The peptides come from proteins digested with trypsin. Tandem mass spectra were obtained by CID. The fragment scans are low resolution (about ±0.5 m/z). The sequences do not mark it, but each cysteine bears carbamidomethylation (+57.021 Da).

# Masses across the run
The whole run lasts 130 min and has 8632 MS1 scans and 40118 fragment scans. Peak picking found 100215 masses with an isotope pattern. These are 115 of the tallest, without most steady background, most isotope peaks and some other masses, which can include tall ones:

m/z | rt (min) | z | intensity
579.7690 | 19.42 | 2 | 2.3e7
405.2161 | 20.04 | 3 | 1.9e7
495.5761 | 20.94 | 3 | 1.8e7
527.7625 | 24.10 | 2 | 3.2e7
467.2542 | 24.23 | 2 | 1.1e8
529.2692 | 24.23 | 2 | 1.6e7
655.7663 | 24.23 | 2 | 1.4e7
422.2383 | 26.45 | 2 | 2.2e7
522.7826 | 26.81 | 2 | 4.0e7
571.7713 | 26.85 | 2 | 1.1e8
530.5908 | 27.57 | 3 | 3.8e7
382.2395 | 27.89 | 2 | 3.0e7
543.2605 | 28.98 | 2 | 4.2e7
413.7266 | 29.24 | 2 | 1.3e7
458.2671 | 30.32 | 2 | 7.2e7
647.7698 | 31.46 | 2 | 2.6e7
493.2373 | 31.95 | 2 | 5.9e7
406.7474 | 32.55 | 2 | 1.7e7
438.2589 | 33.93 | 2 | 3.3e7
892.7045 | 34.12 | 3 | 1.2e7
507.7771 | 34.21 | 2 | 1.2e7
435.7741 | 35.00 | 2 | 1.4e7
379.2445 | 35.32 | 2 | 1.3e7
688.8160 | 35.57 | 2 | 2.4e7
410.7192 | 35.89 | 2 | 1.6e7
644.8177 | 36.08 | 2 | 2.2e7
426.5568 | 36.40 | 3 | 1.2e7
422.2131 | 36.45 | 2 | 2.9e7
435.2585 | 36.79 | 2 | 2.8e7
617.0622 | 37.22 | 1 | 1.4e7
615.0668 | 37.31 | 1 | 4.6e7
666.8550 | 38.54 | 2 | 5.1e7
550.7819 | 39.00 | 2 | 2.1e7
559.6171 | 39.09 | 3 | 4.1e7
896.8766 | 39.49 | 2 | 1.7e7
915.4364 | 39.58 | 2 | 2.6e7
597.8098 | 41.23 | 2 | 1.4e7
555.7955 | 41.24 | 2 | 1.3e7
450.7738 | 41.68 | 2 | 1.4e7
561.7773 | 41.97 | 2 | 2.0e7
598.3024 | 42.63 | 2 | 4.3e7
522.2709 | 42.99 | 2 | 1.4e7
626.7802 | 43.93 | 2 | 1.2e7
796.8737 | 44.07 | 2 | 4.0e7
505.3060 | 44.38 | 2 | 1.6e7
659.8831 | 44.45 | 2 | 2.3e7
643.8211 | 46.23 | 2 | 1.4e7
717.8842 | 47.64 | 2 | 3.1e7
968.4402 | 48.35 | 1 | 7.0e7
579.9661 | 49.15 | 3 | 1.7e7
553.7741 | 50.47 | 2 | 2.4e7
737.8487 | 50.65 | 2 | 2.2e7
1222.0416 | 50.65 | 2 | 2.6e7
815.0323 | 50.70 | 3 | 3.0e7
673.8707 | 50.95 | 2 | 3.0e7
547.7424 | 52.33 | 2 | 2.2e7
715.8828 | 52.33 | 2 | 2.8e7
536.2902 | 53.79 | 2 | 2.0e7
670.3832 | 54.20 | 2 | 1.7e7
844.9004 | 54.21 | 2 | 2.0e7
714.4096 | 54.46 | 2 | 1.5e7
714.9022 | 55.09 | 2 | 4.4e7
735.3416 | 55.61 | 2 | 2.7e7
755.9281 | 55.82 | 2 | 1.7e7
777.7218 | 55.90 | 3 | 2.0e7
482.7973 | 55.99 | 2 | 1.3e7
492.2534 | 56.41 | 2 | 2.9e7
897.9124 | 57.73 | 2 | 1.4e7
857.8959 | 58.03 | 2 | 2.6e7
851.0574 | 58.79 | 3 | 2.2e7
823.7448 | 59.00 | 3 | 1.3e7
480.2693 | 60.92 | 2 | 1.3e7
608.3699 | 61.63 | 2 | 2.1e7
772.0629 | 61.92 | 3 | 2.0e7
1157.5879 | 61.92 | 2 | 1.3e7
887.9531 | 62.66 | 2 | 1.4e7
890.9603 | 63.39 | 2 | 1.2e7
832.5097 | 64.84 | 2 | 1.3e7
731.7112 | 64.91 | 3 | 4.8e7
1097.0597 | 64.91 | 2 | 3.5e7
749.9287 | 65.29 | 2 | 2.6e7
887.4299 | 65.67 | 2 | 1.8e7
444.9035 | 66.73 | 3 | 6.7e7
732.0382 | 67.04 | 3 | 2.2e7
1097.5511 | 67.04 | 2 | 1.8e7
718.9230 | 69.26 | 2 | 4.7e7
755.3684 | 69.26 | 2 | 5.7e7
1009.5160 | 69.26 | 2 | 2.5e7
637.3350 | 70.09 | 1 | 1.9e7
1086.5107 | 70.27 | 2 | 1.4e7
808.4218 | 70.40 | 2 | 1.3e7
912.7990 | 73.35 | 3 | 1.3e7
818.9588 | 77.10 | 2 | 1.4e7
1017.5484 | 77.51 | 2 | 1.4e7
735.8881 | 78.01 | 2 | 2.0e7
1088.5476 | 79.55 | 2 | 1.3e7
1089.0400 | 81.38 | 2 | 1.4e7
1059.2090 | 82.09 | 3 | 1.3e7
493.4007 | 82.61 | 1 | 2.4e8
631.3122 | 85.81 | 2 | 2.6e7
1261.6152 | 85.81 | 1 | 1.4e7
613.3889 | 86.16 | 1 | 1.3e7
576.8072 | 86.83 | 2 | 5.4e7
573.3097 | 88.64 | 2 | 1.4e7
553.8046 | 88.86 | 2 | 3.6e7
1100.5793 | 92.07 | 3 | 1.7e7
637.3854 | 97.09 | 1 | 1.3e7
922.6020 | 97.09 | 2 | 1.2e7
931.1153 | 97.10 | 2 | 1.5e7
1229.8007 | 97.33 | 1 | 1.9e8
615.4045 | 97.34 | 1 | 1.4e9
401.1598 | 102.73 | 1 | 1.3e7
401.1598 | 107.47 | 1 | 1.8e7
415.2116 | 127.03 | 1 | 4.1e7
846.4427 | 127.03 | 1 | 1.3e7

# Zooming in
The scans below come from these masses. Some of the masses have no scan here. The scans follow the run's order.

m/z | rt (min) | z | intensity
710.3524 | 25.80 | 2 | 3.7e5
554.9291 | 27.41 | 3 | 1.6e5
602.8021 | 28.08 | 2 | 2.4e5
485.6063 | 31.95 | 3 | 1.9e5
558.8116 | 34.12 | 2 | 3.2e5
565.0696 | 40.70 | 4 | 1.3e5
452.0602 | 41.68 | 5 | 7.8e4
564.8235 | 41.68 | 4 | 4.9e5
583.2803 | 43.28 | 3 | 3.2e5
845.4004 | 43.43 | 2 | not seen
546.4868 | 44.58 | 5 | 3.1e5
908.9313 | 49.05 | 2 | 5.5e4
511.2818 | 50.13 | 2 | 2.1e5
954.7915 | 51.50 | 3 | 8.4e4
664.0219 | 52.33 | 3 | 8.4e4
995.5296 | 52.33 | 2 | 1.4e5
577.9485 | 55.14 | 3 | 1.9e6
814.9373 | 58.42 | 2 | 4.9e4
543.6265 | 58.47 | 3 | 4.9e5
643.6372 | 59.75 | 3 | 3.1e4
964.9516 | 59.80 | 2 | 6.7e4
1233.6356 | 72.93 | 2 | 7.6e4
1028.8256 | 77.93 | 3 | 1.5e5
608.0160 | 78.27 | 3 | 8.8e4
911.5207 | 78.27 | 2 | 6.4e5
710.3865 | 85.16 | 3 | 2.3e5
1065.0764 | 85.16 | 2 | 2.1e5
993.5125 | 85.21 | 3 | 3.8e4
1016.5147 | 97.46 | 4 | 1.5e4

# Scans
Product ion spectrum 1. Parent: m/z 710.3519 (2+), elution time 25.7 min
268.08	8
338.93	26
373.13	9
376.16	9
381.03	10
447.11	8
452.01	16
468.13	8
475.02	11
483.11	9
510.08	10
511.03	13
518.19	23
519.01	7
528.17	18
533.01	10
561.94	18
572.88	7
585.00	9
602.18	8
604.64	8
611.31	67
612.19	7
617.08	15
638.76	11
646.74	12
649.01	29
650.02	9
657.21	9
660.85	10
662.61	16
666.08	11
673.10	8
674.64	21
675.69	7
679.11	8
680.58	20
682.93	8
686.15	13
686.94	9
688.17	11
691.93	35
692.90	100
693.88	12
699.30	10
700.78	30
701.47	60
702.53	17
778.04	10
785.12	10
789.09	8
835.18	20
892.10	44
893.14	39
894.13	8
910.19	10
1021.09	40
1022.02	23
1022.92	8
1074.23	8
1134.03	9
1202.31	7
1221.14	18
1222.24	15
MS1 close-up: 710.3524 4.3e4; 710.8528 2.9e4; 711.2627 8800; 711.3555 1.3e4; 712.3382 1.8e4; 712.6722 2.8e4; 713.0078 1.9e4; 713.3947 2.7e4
Fragment annotation:
| m/z | ion |
|---|---|
| 475.02 | y4+ |
| 561.94 | y5+ +S |
| 649.01 | y6+ +S |
| 778.04 | y7+ +E |
| 835.18 | y8+ +G |
| 892.10 | y9+ +G |
| 1021.09 | y10+ +E |
| 1134.03 | y11+ +I |
| 1221.14 | y12+ +S |
| 611.31 | y12++ |
| 660.85 | y13++ +V |
| 528.17 | b5+ |
| 585.00 | b6+ +G |
| 1074.23 | b11+ |
| 1202.31 | b12+ +Q |
| 381.03 | b4-H2O+ |
| 510.08 | b5-H2O+ |
| 511.03 | y10++ or b5-NH3+ |
| 701.47 | prec-H2O++ |
| 650.02 | y6+ isotope |
| 1022.02 | y10+ isotope |
| 1222.24 | y12+ isotope |
Top hit: VVSIEGGESSEQAK
Est. probability: 99%

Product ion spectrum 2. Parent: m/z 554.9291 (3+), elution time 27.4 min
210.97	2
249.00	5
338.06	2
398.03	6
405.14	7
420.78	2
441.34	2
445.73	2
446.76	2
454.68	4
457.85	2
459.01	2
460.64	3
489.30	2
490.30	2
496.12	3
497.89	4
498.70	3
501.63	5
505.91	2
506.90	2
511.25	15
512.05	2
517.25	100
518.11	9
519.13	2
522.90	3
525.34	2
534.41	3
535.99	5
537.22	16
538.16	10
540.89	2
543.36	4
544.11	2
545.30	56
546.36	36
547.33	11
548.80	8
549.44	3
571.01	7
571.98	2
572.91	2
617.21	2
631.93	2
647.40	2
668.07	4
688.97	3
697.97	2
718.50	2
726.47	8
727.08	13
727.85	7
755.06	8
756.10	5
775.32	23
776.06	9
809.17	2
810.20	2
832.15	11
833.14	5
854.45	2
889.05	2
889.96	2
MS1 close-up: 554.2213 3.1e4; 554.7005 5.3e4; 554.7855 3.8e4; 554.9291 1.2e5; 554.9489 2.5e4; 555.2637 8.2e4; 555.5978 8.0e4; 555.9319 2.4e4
Fragment annotation:
| m/z | ion |
|---|---|
| 755.06 | y6+ |
| 854.45 | y7+ +V |
| 727.08 | y13++ |
| 775.32 | y14++ +P |
| 517.25 | y14+++ |
| 756.10 | y6+ isotope |
Top hit: IPGTSDTHVSYSQDR
Est. probability: 99%

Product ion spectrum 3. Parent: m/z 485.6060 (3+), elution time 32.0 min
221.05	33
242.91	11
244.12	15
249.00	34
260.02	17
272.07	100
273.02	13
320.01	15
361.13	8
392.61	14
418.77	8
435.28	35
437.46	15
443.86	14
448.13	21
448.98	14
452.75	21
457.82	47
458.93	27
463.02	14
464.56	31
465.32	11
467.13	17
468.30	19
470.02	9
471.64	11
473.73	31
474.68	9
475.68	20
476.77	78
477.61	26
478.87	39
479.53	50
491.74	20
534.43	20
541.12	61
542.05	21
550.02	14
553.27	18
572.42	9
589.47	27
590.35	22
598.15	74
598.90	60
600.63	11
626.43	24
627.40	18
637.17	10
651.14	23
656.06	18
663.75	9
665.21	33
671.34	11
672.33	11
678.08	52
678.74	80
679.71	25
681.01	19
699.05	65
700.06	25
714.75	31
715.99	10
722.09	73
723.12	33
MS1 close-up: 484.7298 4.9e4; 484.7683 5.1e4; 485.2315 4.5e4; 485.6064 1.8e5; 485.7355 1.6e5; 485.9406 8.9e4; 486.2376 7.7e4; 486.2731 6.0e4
Fragment annotation:
| m/z | ion |
|---|---|
| 244.12 | y2+ +PK |
| 534.43 | y10++ |
| 678.74 | y12++ +CQ |
| 260.02 | b2+ +VC |
| 671.34 | b6+ |
| 457.82 | b8++ +KD |
Top hit: VCQAVLKDPTVPK
Est. probability: 95%

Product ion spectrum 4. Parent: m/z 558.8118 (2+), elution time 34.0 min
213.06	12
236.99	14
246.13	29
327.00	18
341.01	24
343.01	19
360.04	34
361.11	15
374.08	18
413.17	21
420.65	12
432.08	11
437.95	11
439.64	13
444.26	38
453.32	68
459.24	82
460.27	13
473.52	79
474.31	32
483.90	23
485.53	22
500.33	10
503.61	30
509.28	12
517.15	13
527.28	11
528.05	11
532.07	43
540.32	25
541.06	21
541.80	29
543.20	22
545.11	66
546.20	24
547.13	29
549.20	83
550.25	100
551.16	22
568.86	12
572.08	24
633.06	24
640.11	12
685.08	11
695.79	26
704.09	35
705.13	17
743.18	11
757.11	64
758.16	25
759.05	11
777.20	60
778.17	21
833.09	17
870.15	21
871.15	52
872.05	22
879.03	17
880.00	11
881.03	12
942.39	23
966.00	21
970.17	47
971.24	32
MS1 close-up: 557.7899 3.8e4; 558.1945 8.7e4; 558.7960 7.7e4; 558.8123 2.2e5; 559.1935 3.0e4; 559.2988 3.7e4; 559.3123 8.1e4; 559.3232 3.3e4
Fragment annotation:
| m/z | ion |
|---|---|
| 246.13 | y2+ +AR |
| 374.08 | y3+ +K |
| 633.06 | y5+ +CV |
| 704.09 | y6+ +A |
| 509.28 | y9++ +ALE |
| 413.17 | b4+ |
| 743.18 | b7+ +ACV |
| 871.15 | b8+ +K |
| 942.39 | b9+ +A |
| 473.52 | y8++ or y4+ |
| 705.13 | y6+ isotope |
| 872.05 | b8+ isotope |
Top hit: VALEACVKAR
Est. probability: 99%

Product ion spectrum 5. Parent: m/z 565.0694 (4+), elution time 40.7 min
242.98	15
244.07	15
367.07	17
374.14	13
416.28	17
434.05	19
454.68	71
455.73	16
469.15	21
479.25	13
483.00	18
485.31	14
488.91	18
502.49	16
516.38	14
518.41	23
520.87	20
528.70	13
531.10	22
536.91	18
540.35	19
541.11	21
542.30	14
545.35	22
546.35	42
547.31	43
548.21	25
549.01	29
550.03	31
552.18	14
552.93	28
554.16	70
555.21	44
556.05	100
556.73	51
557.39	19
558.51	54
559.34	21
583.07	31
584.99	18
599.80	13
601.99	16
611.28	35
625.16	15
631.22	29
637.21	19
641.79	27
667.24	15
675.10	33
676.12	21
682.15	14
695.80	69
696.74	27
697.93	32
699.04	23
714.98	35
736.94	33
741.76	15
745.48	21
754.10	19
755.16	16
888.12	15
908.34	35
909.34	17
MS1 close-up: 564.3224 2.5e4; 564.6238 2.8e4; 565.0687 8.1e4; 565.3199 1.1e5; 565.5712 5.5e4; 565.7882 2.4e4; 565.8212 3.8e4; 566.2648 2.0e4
Fragment annotation:
| m/z | ion |
|---|---|
| 367.07 | y3+ +YGK |
| 583.07 | y5+ +SE |
| 697.93 | y6+ +N[Deamidated] |
| 908.34 | y8+ +PL |
| 454.68 | y8++ |
| 695.80 | y13++ |
| 745.48 | y14++ +V |
| 244.07 | b2+ +SR |
| 469.15 | b4+ +PK |
| 611.28 | b12++ |
| 675.10 | b13++ +K |
| 714.98 | b14-H2O++ |
| 667.24 | b6+ or y12++ |
| 909.34 | y8+ isotope |
Top hit: SRPKPTTVGALLKPLN[Deamidated]SEYGK
Est. probability: 95%

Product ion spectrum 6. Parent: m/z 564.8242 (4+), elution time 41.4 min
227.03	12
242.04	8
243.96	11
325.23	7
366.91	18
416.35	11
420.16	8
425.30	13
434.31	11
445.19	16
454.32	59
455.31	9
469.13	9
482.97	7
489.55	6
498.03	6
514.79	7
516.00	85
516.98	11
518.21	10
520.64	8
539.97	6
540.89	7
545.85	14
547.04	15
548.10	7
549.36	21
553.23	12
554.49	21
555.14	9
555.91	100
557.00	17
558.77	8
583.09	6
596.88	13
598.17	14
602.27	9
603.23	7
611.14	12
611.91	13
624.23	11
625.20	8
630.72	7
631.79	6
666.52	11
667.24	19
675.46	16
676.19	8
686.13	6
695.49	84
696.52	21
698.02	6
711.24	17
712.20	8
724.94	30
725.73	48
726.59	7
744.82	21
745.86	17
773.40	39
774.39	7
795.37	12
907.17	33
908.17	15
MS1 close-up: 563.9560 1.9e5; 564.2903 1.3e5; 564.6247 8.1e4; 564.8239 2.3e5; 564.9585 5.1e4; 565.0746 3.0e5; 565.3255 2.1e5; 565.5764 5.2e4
Against scan 5, the neutral mass is about 0.98 Da lighter. The peaks in common include scan 5's b2+, b4+, b12++, b13++, y3+, y5+, y8++ and y13++.
Fragment annotation:
| m/z | ion |
|---|---|
| 366.91 | y3+ +YGK |
| 583.09 | y5+ +SE |
| 907.17 | y8+ +PLN |
| 454.32 | y8++ |
| 695.49 | y13++ |
| 744.82 | y14++ +V |
| 795.37 | y15++ +T |
| 243.96 | b2+ +SR |
| 469.13 | b4+ +PK |
| 667.24 | b6+ +PT |
| 434.31 | b8++ +TV |
| 498.03 | b10++ +GA |
| 554.49 | b11++ +L |
| 611.14 | b12++ +L |
| 675.46 | b13++ +K |
| 686.13 | y13-H2O++ |
| 545.85 | b11-H2O++ |
| 602.27 | b12-H2O++ |
| 908.17 | y8+ isotope |
Top hit: SRPKPTTVGALLKPLNSEYGK
Est. probability: 99%

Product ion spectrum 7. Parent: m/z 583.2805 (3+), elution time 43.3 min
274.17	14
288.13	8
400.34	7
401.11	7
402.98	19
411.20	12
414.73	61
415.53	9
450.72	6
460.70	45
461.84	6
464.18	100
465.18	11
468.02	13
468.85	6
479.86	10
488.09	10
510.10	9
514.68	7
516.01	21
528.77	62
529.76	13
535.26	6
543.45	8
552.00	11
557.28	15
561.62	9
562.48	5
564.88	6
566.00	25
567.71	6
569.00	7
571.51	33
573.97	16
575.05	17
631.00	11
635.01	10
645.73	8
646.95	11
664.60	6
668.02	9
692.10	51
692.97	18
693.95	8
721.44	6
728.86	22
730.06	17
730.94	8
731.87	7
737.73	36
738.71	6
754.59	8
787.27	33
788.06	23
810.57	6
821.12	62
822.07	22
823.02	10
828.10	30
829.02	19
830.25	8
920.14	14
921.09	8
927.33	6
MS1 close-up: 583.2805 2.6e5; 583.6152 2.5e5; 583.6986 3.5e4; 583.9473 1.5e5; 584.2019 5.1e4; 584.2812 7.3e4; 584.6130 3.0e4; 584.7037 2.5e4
Fragment annotation:
| m/z | ion |
|---|---|
| 488.09 | y4+ |
| 635.01 | y5+ +M[Oxidation] |
| 692.10 | y6+ +G |
| 821.12 | y7+ +E |
| 411.20 | y7++ |
| 920.14 | y8+ +V |
| 460.70 | y8++ |
| 510.10 | y9++ +V |
| 573.97 | y10++ +Q |
| 828.10 | b7+ |
| 414.73 | b7++ |
| 927.33 | b8+ +V |
| 464.18 | b8++ |
| 528.77 | b9++ +E |
| 557.28 | b10++ +G |
| 631.00 | b11++ +M[Oxidation] |
| 737.73 | b13++ +DV |
| 787.27 | b14++ +V |
| 516.01 | a4+ |
| 692.97 | y6+ isotope |
| 822.07 | y7+ isotope |
| 829.02 | b7+ isotope |
| 921.09 | y8+ isotope |
Top hit: HCVFGQVVEGM[Oxidation]DVVR
Est. probability: 99%

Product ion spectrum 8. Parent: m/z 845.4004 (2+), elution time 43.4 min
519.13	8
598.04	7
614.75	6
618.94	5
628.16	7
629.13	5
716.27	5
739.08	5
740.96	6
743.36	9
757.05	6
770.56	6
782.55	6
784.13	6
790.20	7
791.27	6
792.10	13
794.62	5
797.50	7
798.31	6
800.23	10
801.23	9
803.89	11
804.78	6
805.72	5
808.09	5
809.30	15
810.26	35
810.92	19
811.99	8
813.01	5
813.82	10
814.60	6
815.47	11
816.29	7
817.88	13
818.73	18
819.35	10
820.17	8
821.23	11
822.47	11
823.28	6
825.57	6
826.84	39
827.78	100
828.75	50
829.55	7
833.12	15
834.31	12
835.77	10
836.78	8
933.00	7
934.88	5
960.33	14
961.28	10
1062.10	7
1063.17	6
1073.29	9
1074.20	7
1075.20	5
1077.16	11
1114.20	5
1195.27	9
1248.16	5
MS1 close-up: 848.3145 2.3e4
Fragment annotation:
| m/z | ion |
|---|---|
| 519.13 | y5+ |
| 716.27 | y7-NH3+ |
| 810.26 | b8-H2O+ |
Top hit: LNDVSVEAEDVAGESR
Est. probability: 90%

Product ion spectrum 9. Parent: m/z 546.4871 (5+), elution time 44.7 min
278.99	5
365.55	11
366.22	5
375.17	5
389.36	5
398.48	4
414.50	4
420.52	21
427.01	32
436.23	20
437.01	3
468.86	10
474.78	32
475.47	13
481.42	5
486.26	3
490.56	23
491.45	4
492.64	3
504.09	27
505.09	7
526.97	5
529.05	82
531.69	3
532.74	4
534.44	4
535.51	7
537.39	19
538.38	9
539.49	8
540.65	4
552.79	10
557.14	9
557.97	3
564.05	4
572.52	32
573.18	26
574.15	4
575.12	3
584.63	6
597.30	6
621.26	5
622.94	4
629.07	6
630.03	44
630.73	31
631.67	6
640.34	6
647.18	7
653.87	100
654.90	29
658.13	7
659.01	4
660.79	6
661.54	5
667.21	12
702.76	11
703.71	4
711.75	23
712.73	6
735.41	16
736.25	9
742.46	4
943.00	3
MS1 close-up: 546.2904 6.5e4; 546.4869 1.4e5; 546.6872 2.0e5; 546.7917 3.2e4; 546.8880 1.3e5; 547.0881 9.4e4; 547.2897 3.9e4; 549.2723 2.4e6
Fragment annotation:
| m/z | ion |
|---|---|
| 573.18 | y10++ |
| 630.73 | y11++ +D |
| 490.56 | b5+ |
| 702.76 | b7+ +VI |
| 420.52 | b8++ +H |
| 653.87 | b13++ |
| 491.45 | b5+ isotope |
| 703.71 | b7+ isotope |
Top hit: LPAAHVIHTVGPIYDGDKNPEESLR
Est. probability: 99%

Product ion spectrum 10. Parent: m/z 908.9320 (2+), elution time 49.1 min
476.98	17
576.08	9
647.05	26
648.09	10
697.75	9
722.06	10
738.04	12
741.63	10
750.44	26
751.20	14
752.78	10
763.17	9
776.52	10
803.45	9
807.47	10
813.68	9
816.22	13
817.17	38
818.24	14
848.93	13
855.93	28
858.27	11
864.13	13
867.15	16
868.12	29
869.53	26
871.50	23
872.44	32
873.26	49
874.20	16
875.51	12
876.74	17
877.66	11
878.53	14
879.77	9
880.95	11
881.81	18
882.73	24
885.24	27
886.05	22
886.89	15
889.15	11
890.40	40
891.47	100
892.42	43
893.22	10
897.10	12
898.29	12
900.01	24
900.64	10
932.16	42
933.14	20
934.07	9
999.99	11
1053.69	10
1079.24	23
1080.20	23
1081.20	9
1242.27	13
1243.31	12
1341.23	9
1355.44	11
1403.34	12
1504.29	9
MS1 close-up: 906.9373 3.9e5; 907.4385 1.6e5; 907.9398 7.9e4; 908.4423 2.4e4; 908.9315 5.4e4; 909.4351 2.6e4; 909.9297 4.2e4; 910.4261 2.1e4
Fragment annotation:
| m/z | ion |
|---|---|
| 476.98 | y4+ |
| 576.08 | y5+ +V |
| 647.05 | y6+ +A |
| 817.17 | y8+ +GL |
| 932.16 | y9+ +N[Deamidated] |
| 1079.24 | y10+ +F |
| 1242.27 | y11+ +Y |
| 816.22 | y15++ |
| 738.04 | b7+ |
| 885.24 | b8+ +F |
| 999.99 | b9+ +N[Deamidated] |
| 867.15 | b8-H2O+ |
| 868.12 | b8-NH3+ |
| 648.09 | y6+ isotope |
| 818.24 | y8+ isotope |
| 933.14 | y9+ isotope |
| 1243.31 | y11+ isotope |
Top hit: GQGATCYFN[Deamidated]GLAVQTTK
Est. probability: 98%

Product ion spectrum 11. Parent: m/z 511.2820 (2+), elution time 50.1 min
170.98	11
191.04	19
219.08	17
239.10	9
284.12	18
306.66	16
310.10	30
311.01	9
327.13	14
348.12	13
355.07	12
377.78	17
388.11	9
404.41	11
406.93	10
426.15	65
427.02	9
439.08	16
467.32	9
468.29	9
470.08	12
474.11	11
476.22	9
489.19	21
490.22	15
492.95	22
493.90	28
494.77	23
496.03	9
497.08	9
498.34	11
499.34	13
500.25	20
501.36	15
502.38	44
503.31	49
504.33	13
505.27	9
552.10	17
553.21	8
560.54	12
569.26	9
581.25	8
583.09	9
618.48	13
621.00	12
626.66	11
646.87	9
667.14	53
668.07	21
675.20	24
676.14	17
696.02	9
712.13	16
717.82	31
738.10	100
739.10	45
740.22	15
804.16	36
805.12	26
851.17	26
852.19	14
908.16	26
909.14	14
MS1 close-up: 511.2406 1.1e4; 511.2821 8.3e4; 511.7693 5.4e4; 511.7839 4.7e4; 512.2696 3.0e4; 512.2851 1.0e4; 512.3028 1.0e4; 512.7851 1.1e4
Fragment annotation:
| m/z | ion |
|---|---|
| 310.10 | y2+ +YK |
| 439.08 | y3+ +E |
| 667.14 | y5+ +EV |
| 738.10 | y6+ +A |
| 851.17 | y7+ +I |
| 426.15 | y7++ |
| 908.16 | y8+ +G |
| 170.98 | b2+ +LG |
| 284.12 | b3+ +I |
| 355.07 | b4+ +A |
| 583.09 | b6+ +EV |
| 712.13 | b7+ +E |
| 502.38 | prec-H2O++ |
| 668.07 | y5+ isotope |
| 739.10 | y6+ isotope |
| 852.19 | y7+ isotope |
| 909.14 | y8+ isotope |
Top hit: LGIAEVEYK
Est. probability: 98%

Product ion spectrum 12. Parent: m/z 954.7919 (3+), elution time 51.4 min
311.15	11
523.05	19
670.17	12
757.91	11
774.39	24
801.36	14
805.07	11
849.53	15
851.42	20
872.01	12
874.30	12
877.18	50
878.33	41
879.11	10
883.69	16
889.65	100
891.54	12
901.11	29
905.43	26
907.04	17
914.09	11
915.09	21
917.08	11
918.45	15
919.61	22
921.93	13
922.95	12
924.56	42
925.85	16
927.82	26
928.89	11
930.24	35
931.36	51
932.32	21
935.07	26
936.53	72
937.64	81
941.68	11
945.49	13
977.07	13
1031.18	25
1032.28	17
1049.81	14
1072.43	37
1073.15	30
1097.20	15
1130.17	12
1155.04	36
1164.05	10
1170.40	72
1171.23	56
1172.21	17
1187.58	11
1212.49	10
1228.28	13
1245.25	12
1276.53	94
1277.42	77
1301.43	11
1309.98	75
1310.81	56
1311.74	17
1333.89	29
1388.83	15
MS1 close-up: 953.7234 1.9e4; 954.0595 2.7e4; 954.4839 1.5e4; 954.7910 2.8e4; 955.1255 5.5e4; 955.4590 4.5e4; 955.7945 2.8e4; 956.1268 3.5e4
Fragment annotation:
| m/z | ion |
|---|---|
| 670.17 | y6+ |
| 918.45 | y17++ |
| 1072.43 | y20++ +PNP |
| 1170.40 | y22++ +PV |
| 1228.28 | y23++ +D |
| 1276.53 | y24++ +P |
| 1333.89 | y25++ +N |
| 889.65 | y25+++ |
| 311.15 | b3+ +PVN |
| 931.36 | b18++ |
| 1097.20 | b21++ +APY |
| 1309.98 | b25++ |
| 930.24 | y8+ or b9+ |
Top hit: PVNPDPVPNPSASHSSDYAPYPTLDPK
Est. probability: 90%

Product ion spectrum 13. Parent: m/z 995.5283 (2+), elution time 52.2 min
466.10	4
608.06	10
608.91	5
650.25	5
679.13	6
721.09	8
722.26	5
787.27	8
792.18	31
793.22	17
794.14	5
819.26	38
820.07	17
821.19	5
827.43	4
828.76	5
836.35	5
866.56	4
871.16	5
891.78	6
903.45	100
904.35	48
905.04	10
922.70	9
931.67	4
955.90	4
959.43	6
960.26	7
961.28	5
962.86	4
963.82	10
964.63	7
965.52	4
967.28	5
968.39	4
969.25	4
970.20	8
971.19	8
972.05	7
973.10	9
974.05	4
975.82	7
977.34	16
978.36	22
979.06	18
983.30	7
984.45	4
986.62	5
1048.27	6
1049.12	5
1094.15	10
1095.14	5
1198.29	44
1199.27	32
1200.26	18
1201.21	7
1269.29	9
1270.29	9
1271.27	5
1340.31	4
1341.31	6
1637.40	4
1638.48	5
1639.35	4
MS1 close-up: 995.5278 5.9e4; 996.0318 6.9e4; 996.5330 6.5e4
Fragment annotation:
| m/z | ion |
|---|---|
| 1198.29 | y12+ |
| 1269.29 | y13+ +A |
| 819.26 | y17++ |
| 903.45 | y19++ +PA |
| 650.25 | b7+ |
| 721.09 | b8+ +A |
| 792.18 | b9+ +A |
| 793.22 | b9+ isotope |
| 1199.27 | y12+ isotope |
| 1270.29 | y13+ isotope |
Top hit: ALPAPAEAAPETPAAAETALK
Est. probability: 90%

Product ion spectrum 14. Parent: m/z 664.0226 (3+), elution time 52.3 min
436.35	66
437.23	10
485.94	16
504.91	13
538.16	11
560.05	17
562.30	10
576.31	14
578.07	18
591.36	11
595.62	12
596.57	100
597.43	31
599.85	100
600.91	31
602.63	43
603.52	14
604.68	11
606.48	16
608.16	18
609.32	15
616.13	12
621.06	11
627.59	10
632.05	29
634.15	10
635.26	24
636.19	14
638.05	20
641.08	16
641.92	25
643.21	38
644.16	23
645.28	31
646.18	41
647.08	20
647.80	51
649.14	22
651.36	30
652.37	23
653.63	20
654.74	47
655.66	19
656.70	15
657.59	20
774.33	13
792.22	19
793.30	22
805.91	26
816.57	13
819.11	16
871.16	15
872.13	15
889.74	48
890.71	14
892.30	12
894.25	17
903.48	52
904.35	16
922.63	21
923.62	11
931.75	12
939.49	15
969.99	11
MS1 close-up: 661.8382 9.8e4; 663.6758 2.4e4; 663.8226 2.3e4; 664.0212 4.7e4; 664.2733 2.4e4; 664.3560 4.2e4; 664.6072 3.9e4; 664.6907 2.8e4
Fragment annotation:
| m/z | ion |
|---|---|
| 599.85 | y12++ |
| 903.48 | y19++ |
| 922.63 | b20++ |
| 436.35 | b10-H2O++ or y9++ |
| 635.26 | y13++ or b14-H2O++ |
| 774.33 | y8+ or b9-H2O+ |
Top hit: ALPAPAEAAPETPAAAETALK
Est. probability: 90%

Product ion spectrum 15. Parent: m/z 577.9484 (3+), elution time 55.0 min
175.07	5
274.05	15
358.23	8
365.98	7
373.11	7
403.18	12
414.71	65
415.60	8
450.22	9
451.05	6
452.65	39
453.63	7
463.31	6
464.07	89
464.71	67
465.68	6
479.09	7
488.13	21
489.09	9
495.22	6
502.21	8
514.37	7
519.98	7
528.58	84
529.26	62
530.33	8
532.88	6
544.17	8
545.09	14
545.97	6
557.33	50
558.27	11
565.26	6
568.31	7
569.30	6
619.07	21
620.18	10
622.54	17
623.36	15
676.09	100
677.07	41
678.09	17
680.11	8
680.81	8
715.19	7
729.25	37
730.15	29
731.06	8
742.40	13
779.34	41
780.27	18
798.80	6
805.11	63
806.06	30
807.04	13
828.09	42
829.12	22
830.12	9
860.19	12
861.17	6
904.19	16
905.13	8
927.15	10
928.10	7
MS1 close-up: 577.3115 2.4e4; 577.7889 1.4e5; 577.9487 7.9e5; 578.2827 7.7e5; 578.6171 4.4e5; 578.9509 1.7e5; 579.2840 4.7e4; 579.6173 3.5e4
Against scan 7, the neutral mass is about 16.00 Da lighter. The peaks in common include scan 7's b7+, b7++, b8+, b8++, b9++, b10++ and y4+. Shifted by that mass, divided by the ion's charge: that scan's b11++ to 622.54, b14++ to 779.34, y5+ to 619.07, y6+ to 676.09, y7+ to 805.11.
Fragment annotation:
| m/z | ion |
|---|---|
| 175.07 | y1+ +R |
| 274.05 | y2+ +V |
| 373.11 | y3+ +V |
| 488.13 | y4+ +D |
| 619.07 | y5+ +M |
| 676.09 | y6+ +G |
| 805.11 | y7+ +E |
| 403.18 | y7++ |
| 904.19 | y8+ +V |
| 452.65 | y8++ |
| 502.21 | y9++ +V |
| 544.17 | b4+ |
| 729.25 | b6+ +GQ |
| 828.09 | b7+ +V |
| 414.71 | b7++ |
| 927.15 | b8+ +V |
| 464.07 | b8++ |
| 528.58 | b9++ +E |
| 557.33 | b10++ +G |
| 622.54 | b11++ +M |
| 680.11 | b12++ +D |
| 779.34 | b14++ +VV |
| 489.09 | y4+ isotope |
| 620.18 | y5+ isotope |
| 677.07 | y6+ isotope |
| 806.06 | y7+ isotope |
| 829.12 | b7+ isotope |
| 905.13 | y8+ isotope |
| 928.10 | b8+ isotope |
Top hit: HCVFGQVVEGMDVVR
Est. probability: 99%

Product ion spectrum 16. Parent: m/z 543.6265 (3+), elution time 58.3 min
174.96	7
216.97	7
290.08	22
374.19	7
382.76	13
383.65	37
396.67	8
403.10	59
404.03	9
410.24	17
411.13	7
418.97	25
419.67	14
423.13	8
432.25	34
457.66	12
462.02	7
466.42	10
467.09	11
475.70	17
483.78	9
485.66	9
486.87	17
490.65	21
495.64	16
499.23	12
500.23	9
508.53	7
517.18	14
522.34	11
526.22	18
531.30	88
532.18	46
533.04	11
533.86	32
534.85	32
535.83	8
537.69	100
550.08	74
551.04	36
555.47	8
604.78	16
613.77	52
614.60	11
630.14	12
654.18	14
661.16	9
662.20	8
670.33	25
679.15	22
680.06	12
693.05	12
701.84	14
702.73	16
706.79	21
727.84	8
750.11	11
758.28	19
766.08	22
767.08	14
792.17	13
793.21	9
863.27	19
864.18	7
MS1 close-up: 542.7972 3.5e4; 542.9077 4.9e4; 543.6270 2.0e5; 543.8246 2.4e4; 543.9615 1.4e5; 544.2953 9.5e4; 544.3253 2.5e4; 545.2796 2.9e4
Fragment annotation:
| m/z | ion |
|---|---|
| 174.96 | y1+ +R |
| 290.08 | y2+ +D |
| 403.10 | y3+ +L |
| 550.08 | y4+ +F |
| 766.08 | y6+ +SE |
| 383.65 | y6++ |
| 418.97 | y7++ +A |
| 701.84 | y12++ |
| 758.28 | y13++ +L |
| 396.67 | b7++ |
| 863.27 | b8+ +A |
| 432.25 | b8++ |
| 613.77 | b11++ +SEF |
| 670.33 | b12++ +L |
| 727.84 | b13++ +D |
| 423.13 | b8-H2O++ |
| 531.30 | b10-H2O++ |
| 604.78 | b11-H2O++ |
| 475.70 | y8++ or b9++ |
| 679.15 | y5+ or b6+ |
| 537.69 | prec-H2O+++ |
| 404.03 | y3+ isotope |
| 551.04 | y4+ isotope |
| 767.08 | y6+ isotope |
| 864.18 | b8+ isotope |
Top hit: LLVHESIASEFLDR
Est. probability: 99%

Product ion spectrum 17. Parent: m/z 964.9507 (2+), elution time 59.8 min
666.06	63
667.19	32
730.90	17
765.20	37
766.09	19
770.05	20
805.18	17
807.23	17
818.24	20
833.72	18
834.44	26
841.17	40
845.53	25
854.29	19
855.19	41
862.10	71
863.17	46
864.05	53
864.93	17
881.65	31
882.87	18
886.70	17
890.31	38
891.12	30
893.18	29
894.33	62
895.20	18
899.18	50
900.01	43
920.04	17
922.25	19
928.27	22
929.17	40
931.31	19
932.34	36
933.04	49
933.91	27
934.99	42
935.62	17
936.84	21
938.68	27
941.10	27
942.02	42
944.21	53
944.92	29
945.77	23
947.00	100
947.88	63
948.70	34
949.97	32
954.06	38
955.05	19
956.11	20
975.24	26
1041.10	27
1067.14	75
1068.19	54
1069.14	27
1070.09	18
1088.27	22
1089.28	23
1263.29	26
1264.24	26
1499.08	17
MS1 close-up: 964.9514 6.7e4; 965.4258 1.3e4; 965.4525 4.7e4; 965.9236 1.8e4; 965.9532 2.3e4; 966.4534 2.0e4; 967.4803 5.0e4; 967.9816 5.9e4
Fragment annotation:
| m/z | ion |
|---|---|
| 805.18 | y9+ |
| 862.10 | y10+ +G |
| 975.24 | y11+ +L |
| 1088.27 | y12+ +L |
| 770.05 | b7+ |
| 841.17 | b8+ +A |
| 954.06 | b9+ +L |
| 1067.14 | b10+ +L |
| 807.23 | b17++ |
| 863.17 | y10+ isotope |
| 955.05 | b9+ isotope |
| 1068.19 | b10+ isotope |
Top hit: GM[Oxidation]HNADQALLGGCSAGGLAL
Est. probability: 99%

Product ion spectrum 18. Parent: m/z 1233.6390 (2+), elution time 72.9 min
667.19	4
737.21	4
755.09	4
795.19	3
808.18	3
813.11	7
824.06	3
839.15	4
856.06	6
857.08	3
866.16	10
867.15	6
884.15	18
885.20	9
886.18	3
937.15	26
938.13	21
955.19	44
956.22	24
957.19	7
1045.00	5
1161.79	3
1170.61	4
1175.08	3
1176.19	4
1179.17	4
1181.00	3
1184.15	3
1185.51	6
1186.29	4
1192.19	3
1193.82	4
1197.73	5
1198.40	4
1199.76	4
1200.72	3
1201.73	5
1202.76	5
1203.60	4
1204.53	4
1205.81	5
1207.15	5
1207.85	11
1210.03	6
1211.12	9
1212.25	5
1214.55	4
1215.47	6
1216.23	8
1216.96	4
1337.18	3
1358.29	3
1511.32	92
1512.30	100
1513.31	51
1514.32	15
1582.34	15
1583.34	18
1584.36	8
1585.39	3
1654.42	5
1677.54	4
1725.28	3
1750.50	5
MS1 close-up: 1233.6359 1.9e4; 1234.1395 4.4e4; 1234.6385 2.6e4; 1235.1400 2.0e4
Fragment annotation: nothing assigned
Top hit: no reliable match

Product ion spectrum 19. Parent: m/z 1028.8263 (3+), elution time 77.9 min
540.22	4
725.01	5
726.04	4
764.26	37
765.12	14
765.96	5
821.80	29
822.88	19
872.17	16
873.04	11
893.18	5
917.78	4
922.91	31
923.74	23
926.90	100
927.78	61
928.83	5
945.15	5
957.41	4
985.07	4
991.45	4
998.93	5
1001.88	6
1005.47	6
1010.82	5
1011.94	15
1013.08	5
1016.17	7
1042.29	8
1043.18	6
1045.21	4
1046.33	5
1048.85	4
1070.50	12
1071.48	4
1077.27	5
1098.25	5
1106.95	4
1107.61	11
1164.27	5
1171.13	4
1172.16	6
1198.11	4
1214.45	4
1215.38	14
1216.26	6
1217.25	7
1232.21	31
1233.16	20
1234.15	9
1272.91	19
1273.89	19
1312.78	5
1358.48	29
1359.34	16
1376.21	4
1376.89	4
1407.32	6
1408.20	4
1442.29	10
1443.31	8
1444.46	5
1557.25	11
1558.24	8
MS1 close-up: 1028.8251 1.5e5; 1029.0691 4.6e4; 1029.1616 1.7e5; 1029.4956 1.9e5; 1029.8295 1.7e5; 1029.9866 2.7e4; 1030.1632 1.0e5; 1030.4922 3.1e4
Fragment annotation:
| m/z | ion |
|---|---|
| 725.01 | y6+ |
| 872.17 | y7+ +F |
| 1042.29 | y9+ +GI |
| 821.80 | y14++ |
| 926.90 | y16++ +PI |
| 991.45 | y17++ +E |
| 1070.50 | y19++ +TG |
| 1272.91 | y22++ +NQY |
| 1358.48 | y24++ +GL |
| 540.22 | b6+ |
| 945.15 | b9+ +NQY |
| 1046.33 | b10+ +T |
| 1232.21 | b12+ +GE |
| 1442.29 | b14+ +PI |
| 957.41 | b18++ |
| 1106.95 | b21++ +EGI |
| 1214.45 | b12-H2O+ |
| 1215.38 | b12-NH3+ |
| 764.26 | y13++ or b8-H2O+ |
| 1043.18 | y9+ isotope |
| 1216.26 | b12-NH3+ isotope |
| 1233.16 | b12+ isotope |
| 1443.31 | b14+ isotope |
Top hit: GNVVGLNQYTGEPIDPQMEGIFDNYSVK
Est. probability: 99%

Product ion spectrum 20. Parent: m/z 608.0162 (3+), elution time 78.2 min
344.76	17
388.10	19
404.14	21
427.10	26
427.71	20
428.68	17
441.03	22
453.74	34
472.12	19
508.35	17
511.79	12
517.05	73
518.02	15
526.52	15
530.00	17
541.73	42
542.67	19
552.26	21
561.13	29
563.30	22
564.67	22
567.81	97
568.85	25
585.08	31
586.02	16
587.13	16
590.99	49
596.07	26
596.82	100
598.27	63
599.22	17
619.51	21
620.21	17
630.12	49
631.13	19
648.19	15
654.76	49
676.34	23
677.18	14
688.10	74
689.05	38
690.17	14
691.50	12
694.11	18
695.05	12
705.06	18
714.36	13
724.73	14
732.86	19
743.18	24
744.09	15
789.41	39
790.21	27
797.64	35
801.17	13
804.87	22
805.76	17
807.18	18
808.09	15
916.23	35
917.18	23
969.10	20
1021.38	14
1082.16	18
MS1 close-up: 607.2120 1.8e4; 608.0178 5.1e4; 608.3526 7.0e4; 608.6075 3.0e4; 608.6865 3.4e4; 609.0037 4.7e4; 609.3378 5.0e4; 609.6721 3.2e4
Fragment annotation:
| m/z | ion |
|---|---|
| 590.99 | y5+ |
| 688.10 | y6+ +P |
| 801.17 | y7+ +L |
| 916.23 | y8+ +D |
| 508.35 | y9++ +V |
| 564.67 | y10++ +I |
| 691.50 | y13++ +PGV |
| 804.87 | y15++ +NL |
| 441.03 | b4+ |
| 694.11 | b7+ +PGV |
| 807.18 | b8+ +I |
| 404.14 | b8++ |
| 453.74 | b9++ +V |
| 1021.38 | b10+ +D |
| 567.81 | b11++ +L |
| 714.36 | b14-H2O++ |
| 689.05 | y6+ isotope |
| 917.18 | y8+ isotope |
Top hit: NVNLPGVIVDLPTLTEK
Est. probability: 99%

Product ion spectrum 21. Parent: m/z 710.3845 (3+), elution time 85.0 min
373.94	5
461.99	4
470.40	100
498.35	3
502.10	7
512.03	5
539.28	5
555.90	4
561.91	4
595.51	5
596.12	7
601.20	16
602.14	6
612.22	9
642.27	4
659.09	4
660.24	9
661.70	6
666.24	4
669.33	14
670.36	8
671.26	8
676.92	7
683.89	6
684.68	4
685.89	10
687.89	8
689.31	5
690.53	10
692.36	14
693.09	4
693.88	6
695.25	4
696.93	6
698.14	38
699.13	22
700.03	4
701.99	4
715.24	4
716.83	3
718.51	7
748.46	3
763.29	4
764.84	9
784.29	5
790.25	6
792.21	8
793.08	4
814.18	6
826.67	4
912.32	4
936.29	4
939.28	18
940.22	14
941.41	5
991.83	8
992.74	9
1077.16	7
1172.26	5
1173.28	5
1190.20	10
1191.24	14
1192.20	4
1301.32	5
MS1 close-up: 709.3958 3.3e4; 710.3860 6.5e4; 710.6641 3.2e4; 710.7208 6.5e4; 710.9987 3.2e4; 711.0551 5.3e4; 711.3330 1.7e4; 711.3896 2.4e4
Fragment annotation:
| m/z | ion |
|---|---|
| 373.94 | y3+ +NLK |
| 502.10 | y4+ +Q |
| 601.20 | y5+ +V |
| 939.28 | y8+ +PQI |
| 470.40 | y8++ |
| 612.22 | y11++ +LGL |
| 669.33 | y12++ +D |
| 784.29 | y14++ +MV |
| 912.32 | y17++ +GAQ |
| 561.91 | b6+ |
| 693.09 | b7+ +M |
| 792.21 | b8+ +V |
| 1077.16 | b11+ +DLG |
| 1190.20 | b12+ +L |
| 764.84 | b15++ +PQI |
| 814.18 | b16++ +V |
| 991.83 | b19++ +QNL |
| 660.24 | y12-H2O++ |
| 602.14 | y5+ isotope |
| 793.08 | b8+ isotope |
| 940.22 | y8+ isotope |
Top hit: GTFGAQMVDLGLPQIVQNLK
Est. probability: 99%

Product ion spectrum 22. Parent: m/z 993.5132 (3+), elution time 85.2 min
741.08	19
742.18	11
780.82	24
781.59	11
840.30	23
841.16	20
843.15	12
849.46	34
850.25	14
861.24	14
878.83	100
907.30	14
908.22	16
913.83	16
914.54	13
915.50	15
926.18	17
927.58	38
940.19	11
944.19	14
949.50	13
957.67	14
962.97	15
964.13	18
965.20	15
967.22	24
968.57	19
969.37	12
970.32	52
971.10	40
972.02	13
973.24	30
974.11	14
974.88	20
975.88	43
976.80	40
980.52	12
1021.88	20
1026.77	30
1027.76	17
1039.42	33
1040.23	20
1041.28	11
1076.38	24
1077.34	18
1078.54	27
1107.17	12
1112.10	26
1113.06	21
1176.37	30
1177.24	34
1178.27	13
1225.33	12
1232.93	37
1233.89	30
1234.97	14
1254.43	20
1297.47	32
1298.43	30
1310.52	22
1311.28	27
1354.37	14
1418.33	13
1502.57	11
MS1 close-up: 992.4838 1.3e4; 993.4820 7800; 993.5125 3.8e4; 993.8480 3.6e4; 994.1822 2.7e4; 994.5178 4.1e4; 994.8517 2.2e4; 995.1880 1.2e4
Fragment annotation:
| m/z | ion |
|---|---|
| 780.82 | y14++ |
| 849.46 | y15++ +H |
| 913.83 | y16++ +E |
| 970.32 | y17++ +L |
| 1112.10 | y20++ +AVL |
| 1176.37 | y21++ +E |
| 1232.93 | y22++ +I |
| 1297.47 | y23++ +E |
| 1354.37 | y24++ +L |
| 1254.43 | b23++ |
| 1039.42 | b19++ or b10+ |
Top hit: LSALEIEAVLLEHPSVSECCVLGLPDK
Est. probability: 99%

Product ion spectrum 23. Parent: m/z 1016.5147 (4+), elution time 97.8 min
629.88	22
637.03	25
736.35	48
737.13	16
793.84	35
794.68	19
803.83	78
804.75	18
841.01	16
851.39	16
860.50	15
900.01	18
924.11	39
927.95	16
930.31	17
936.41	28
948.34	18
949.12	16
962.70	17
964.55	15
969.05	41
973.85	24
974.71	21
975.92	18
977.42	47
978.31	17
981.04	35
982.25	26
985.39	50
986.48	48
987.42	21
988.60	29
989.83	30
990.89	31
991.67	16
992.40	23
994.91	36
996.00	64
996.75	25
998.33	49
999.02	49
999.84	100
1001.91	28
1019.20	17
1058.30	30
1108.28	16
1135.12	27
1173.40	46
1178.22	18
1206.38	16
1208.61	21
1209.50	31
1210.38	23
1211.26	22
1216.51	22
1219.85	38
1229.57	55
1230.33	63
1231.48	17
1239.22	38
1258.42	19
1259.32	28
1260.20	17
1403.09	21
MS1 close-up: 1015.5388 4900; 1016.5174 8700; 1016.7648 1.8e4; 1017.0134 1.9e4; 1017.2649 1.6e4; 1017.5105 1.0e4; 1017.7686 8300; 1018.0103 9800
Fragment annotation:
| m/z | ion |
|---|---|
| 998.33 | y8+ |
| 629.88 | y10++ +PY |
| 900.01 | y15++ |
| 1058.30 | y18++ +STQ |
| 1173.40 | y20++ +ET |
| 1229.57 | y21++ +L |
| 1216.51 | y34+++ |
| 1206.38 | b13+ |
| 1239.22 | b25++ |
| 1403.09 | b28++ +DGR |
Top hit: TDAEGGFGSDVVATANILETSTQVIDGRPYYFVTVLTR
Est. probability: 90%

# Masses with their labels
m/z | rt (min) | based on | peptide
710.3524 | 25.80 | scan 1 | VVSIEGGESSEQAK
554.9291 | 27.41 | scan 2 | IPGTSDTHVSYSQDR
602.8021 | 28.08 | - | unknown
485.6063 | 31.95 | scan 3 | VCQAVLKDPTVPK
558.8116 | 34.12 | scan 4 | VALEACVKAR
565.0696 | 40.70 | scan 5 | SRPKPTTVGALLKPLN[Deamidated]SEYGK
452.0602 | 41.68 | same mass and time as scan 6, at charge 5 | SRPKPTTVGALLKPLNSEYGK
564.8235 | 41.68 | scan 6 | SRPKPTTVGALLKPLNSEYGK
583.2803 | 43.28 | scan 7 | HCVFGQVVEGM[Oxidation]DVVR
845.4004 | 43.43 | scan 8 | LNDVSVEAEDVAGESR
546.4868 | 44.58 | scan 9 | LPAAHVIHTVGPIYDGDKNPEESLR
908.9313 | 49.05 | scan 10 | GQGATCYFN[Deamidated]GLAVQTTK
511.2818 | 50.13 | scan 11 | LGIAEVEYK
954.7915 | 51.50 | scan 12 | PVNPDPVPNPSASHSSDYAPYPTLDPK
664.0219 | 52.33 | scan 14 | ALPAPAEAAPETPAAAETALK
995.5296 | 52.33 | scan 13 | ALPAPAEAAPETPAAAETALK
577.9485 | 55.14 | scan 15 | HCVFGQVVEGMDVVR
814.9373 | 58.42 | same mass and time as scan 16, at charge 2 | LLVHESIASEFLDR
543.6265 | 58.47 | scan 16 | LLVHESIASEFLDR
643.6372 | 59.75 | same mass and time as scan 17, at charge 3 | GM[Oxidation]HNADQALLGGCSAGGLAL
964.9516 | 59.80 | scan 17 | GM[Oxidation]HNADQALLGGCSAGGLAL
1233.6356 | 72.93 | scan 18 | unknown
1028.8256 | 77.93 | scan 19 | GNVVGLNQYTGEPIDPQMEGIFDNYSVK
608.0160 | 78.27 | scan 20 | NVNLPGVIVDLPTLTEK
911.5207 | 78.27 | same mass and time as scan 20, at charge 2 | NVNLPGVIVDLPTLTEK
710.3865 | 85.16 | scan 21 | GTFGAQMVDLGLPQIVQNLK
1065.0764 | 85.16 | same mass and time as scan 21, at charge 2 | GTFGAQMVDLGLPQIVQNLK
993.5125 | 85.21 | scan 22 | LSALEIEAVLLEHPSVSECCVLGLPDK
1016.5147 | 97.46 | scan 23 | TDAEGGFGSDVVATANILETSTQVIDGRPYYFVTVLTR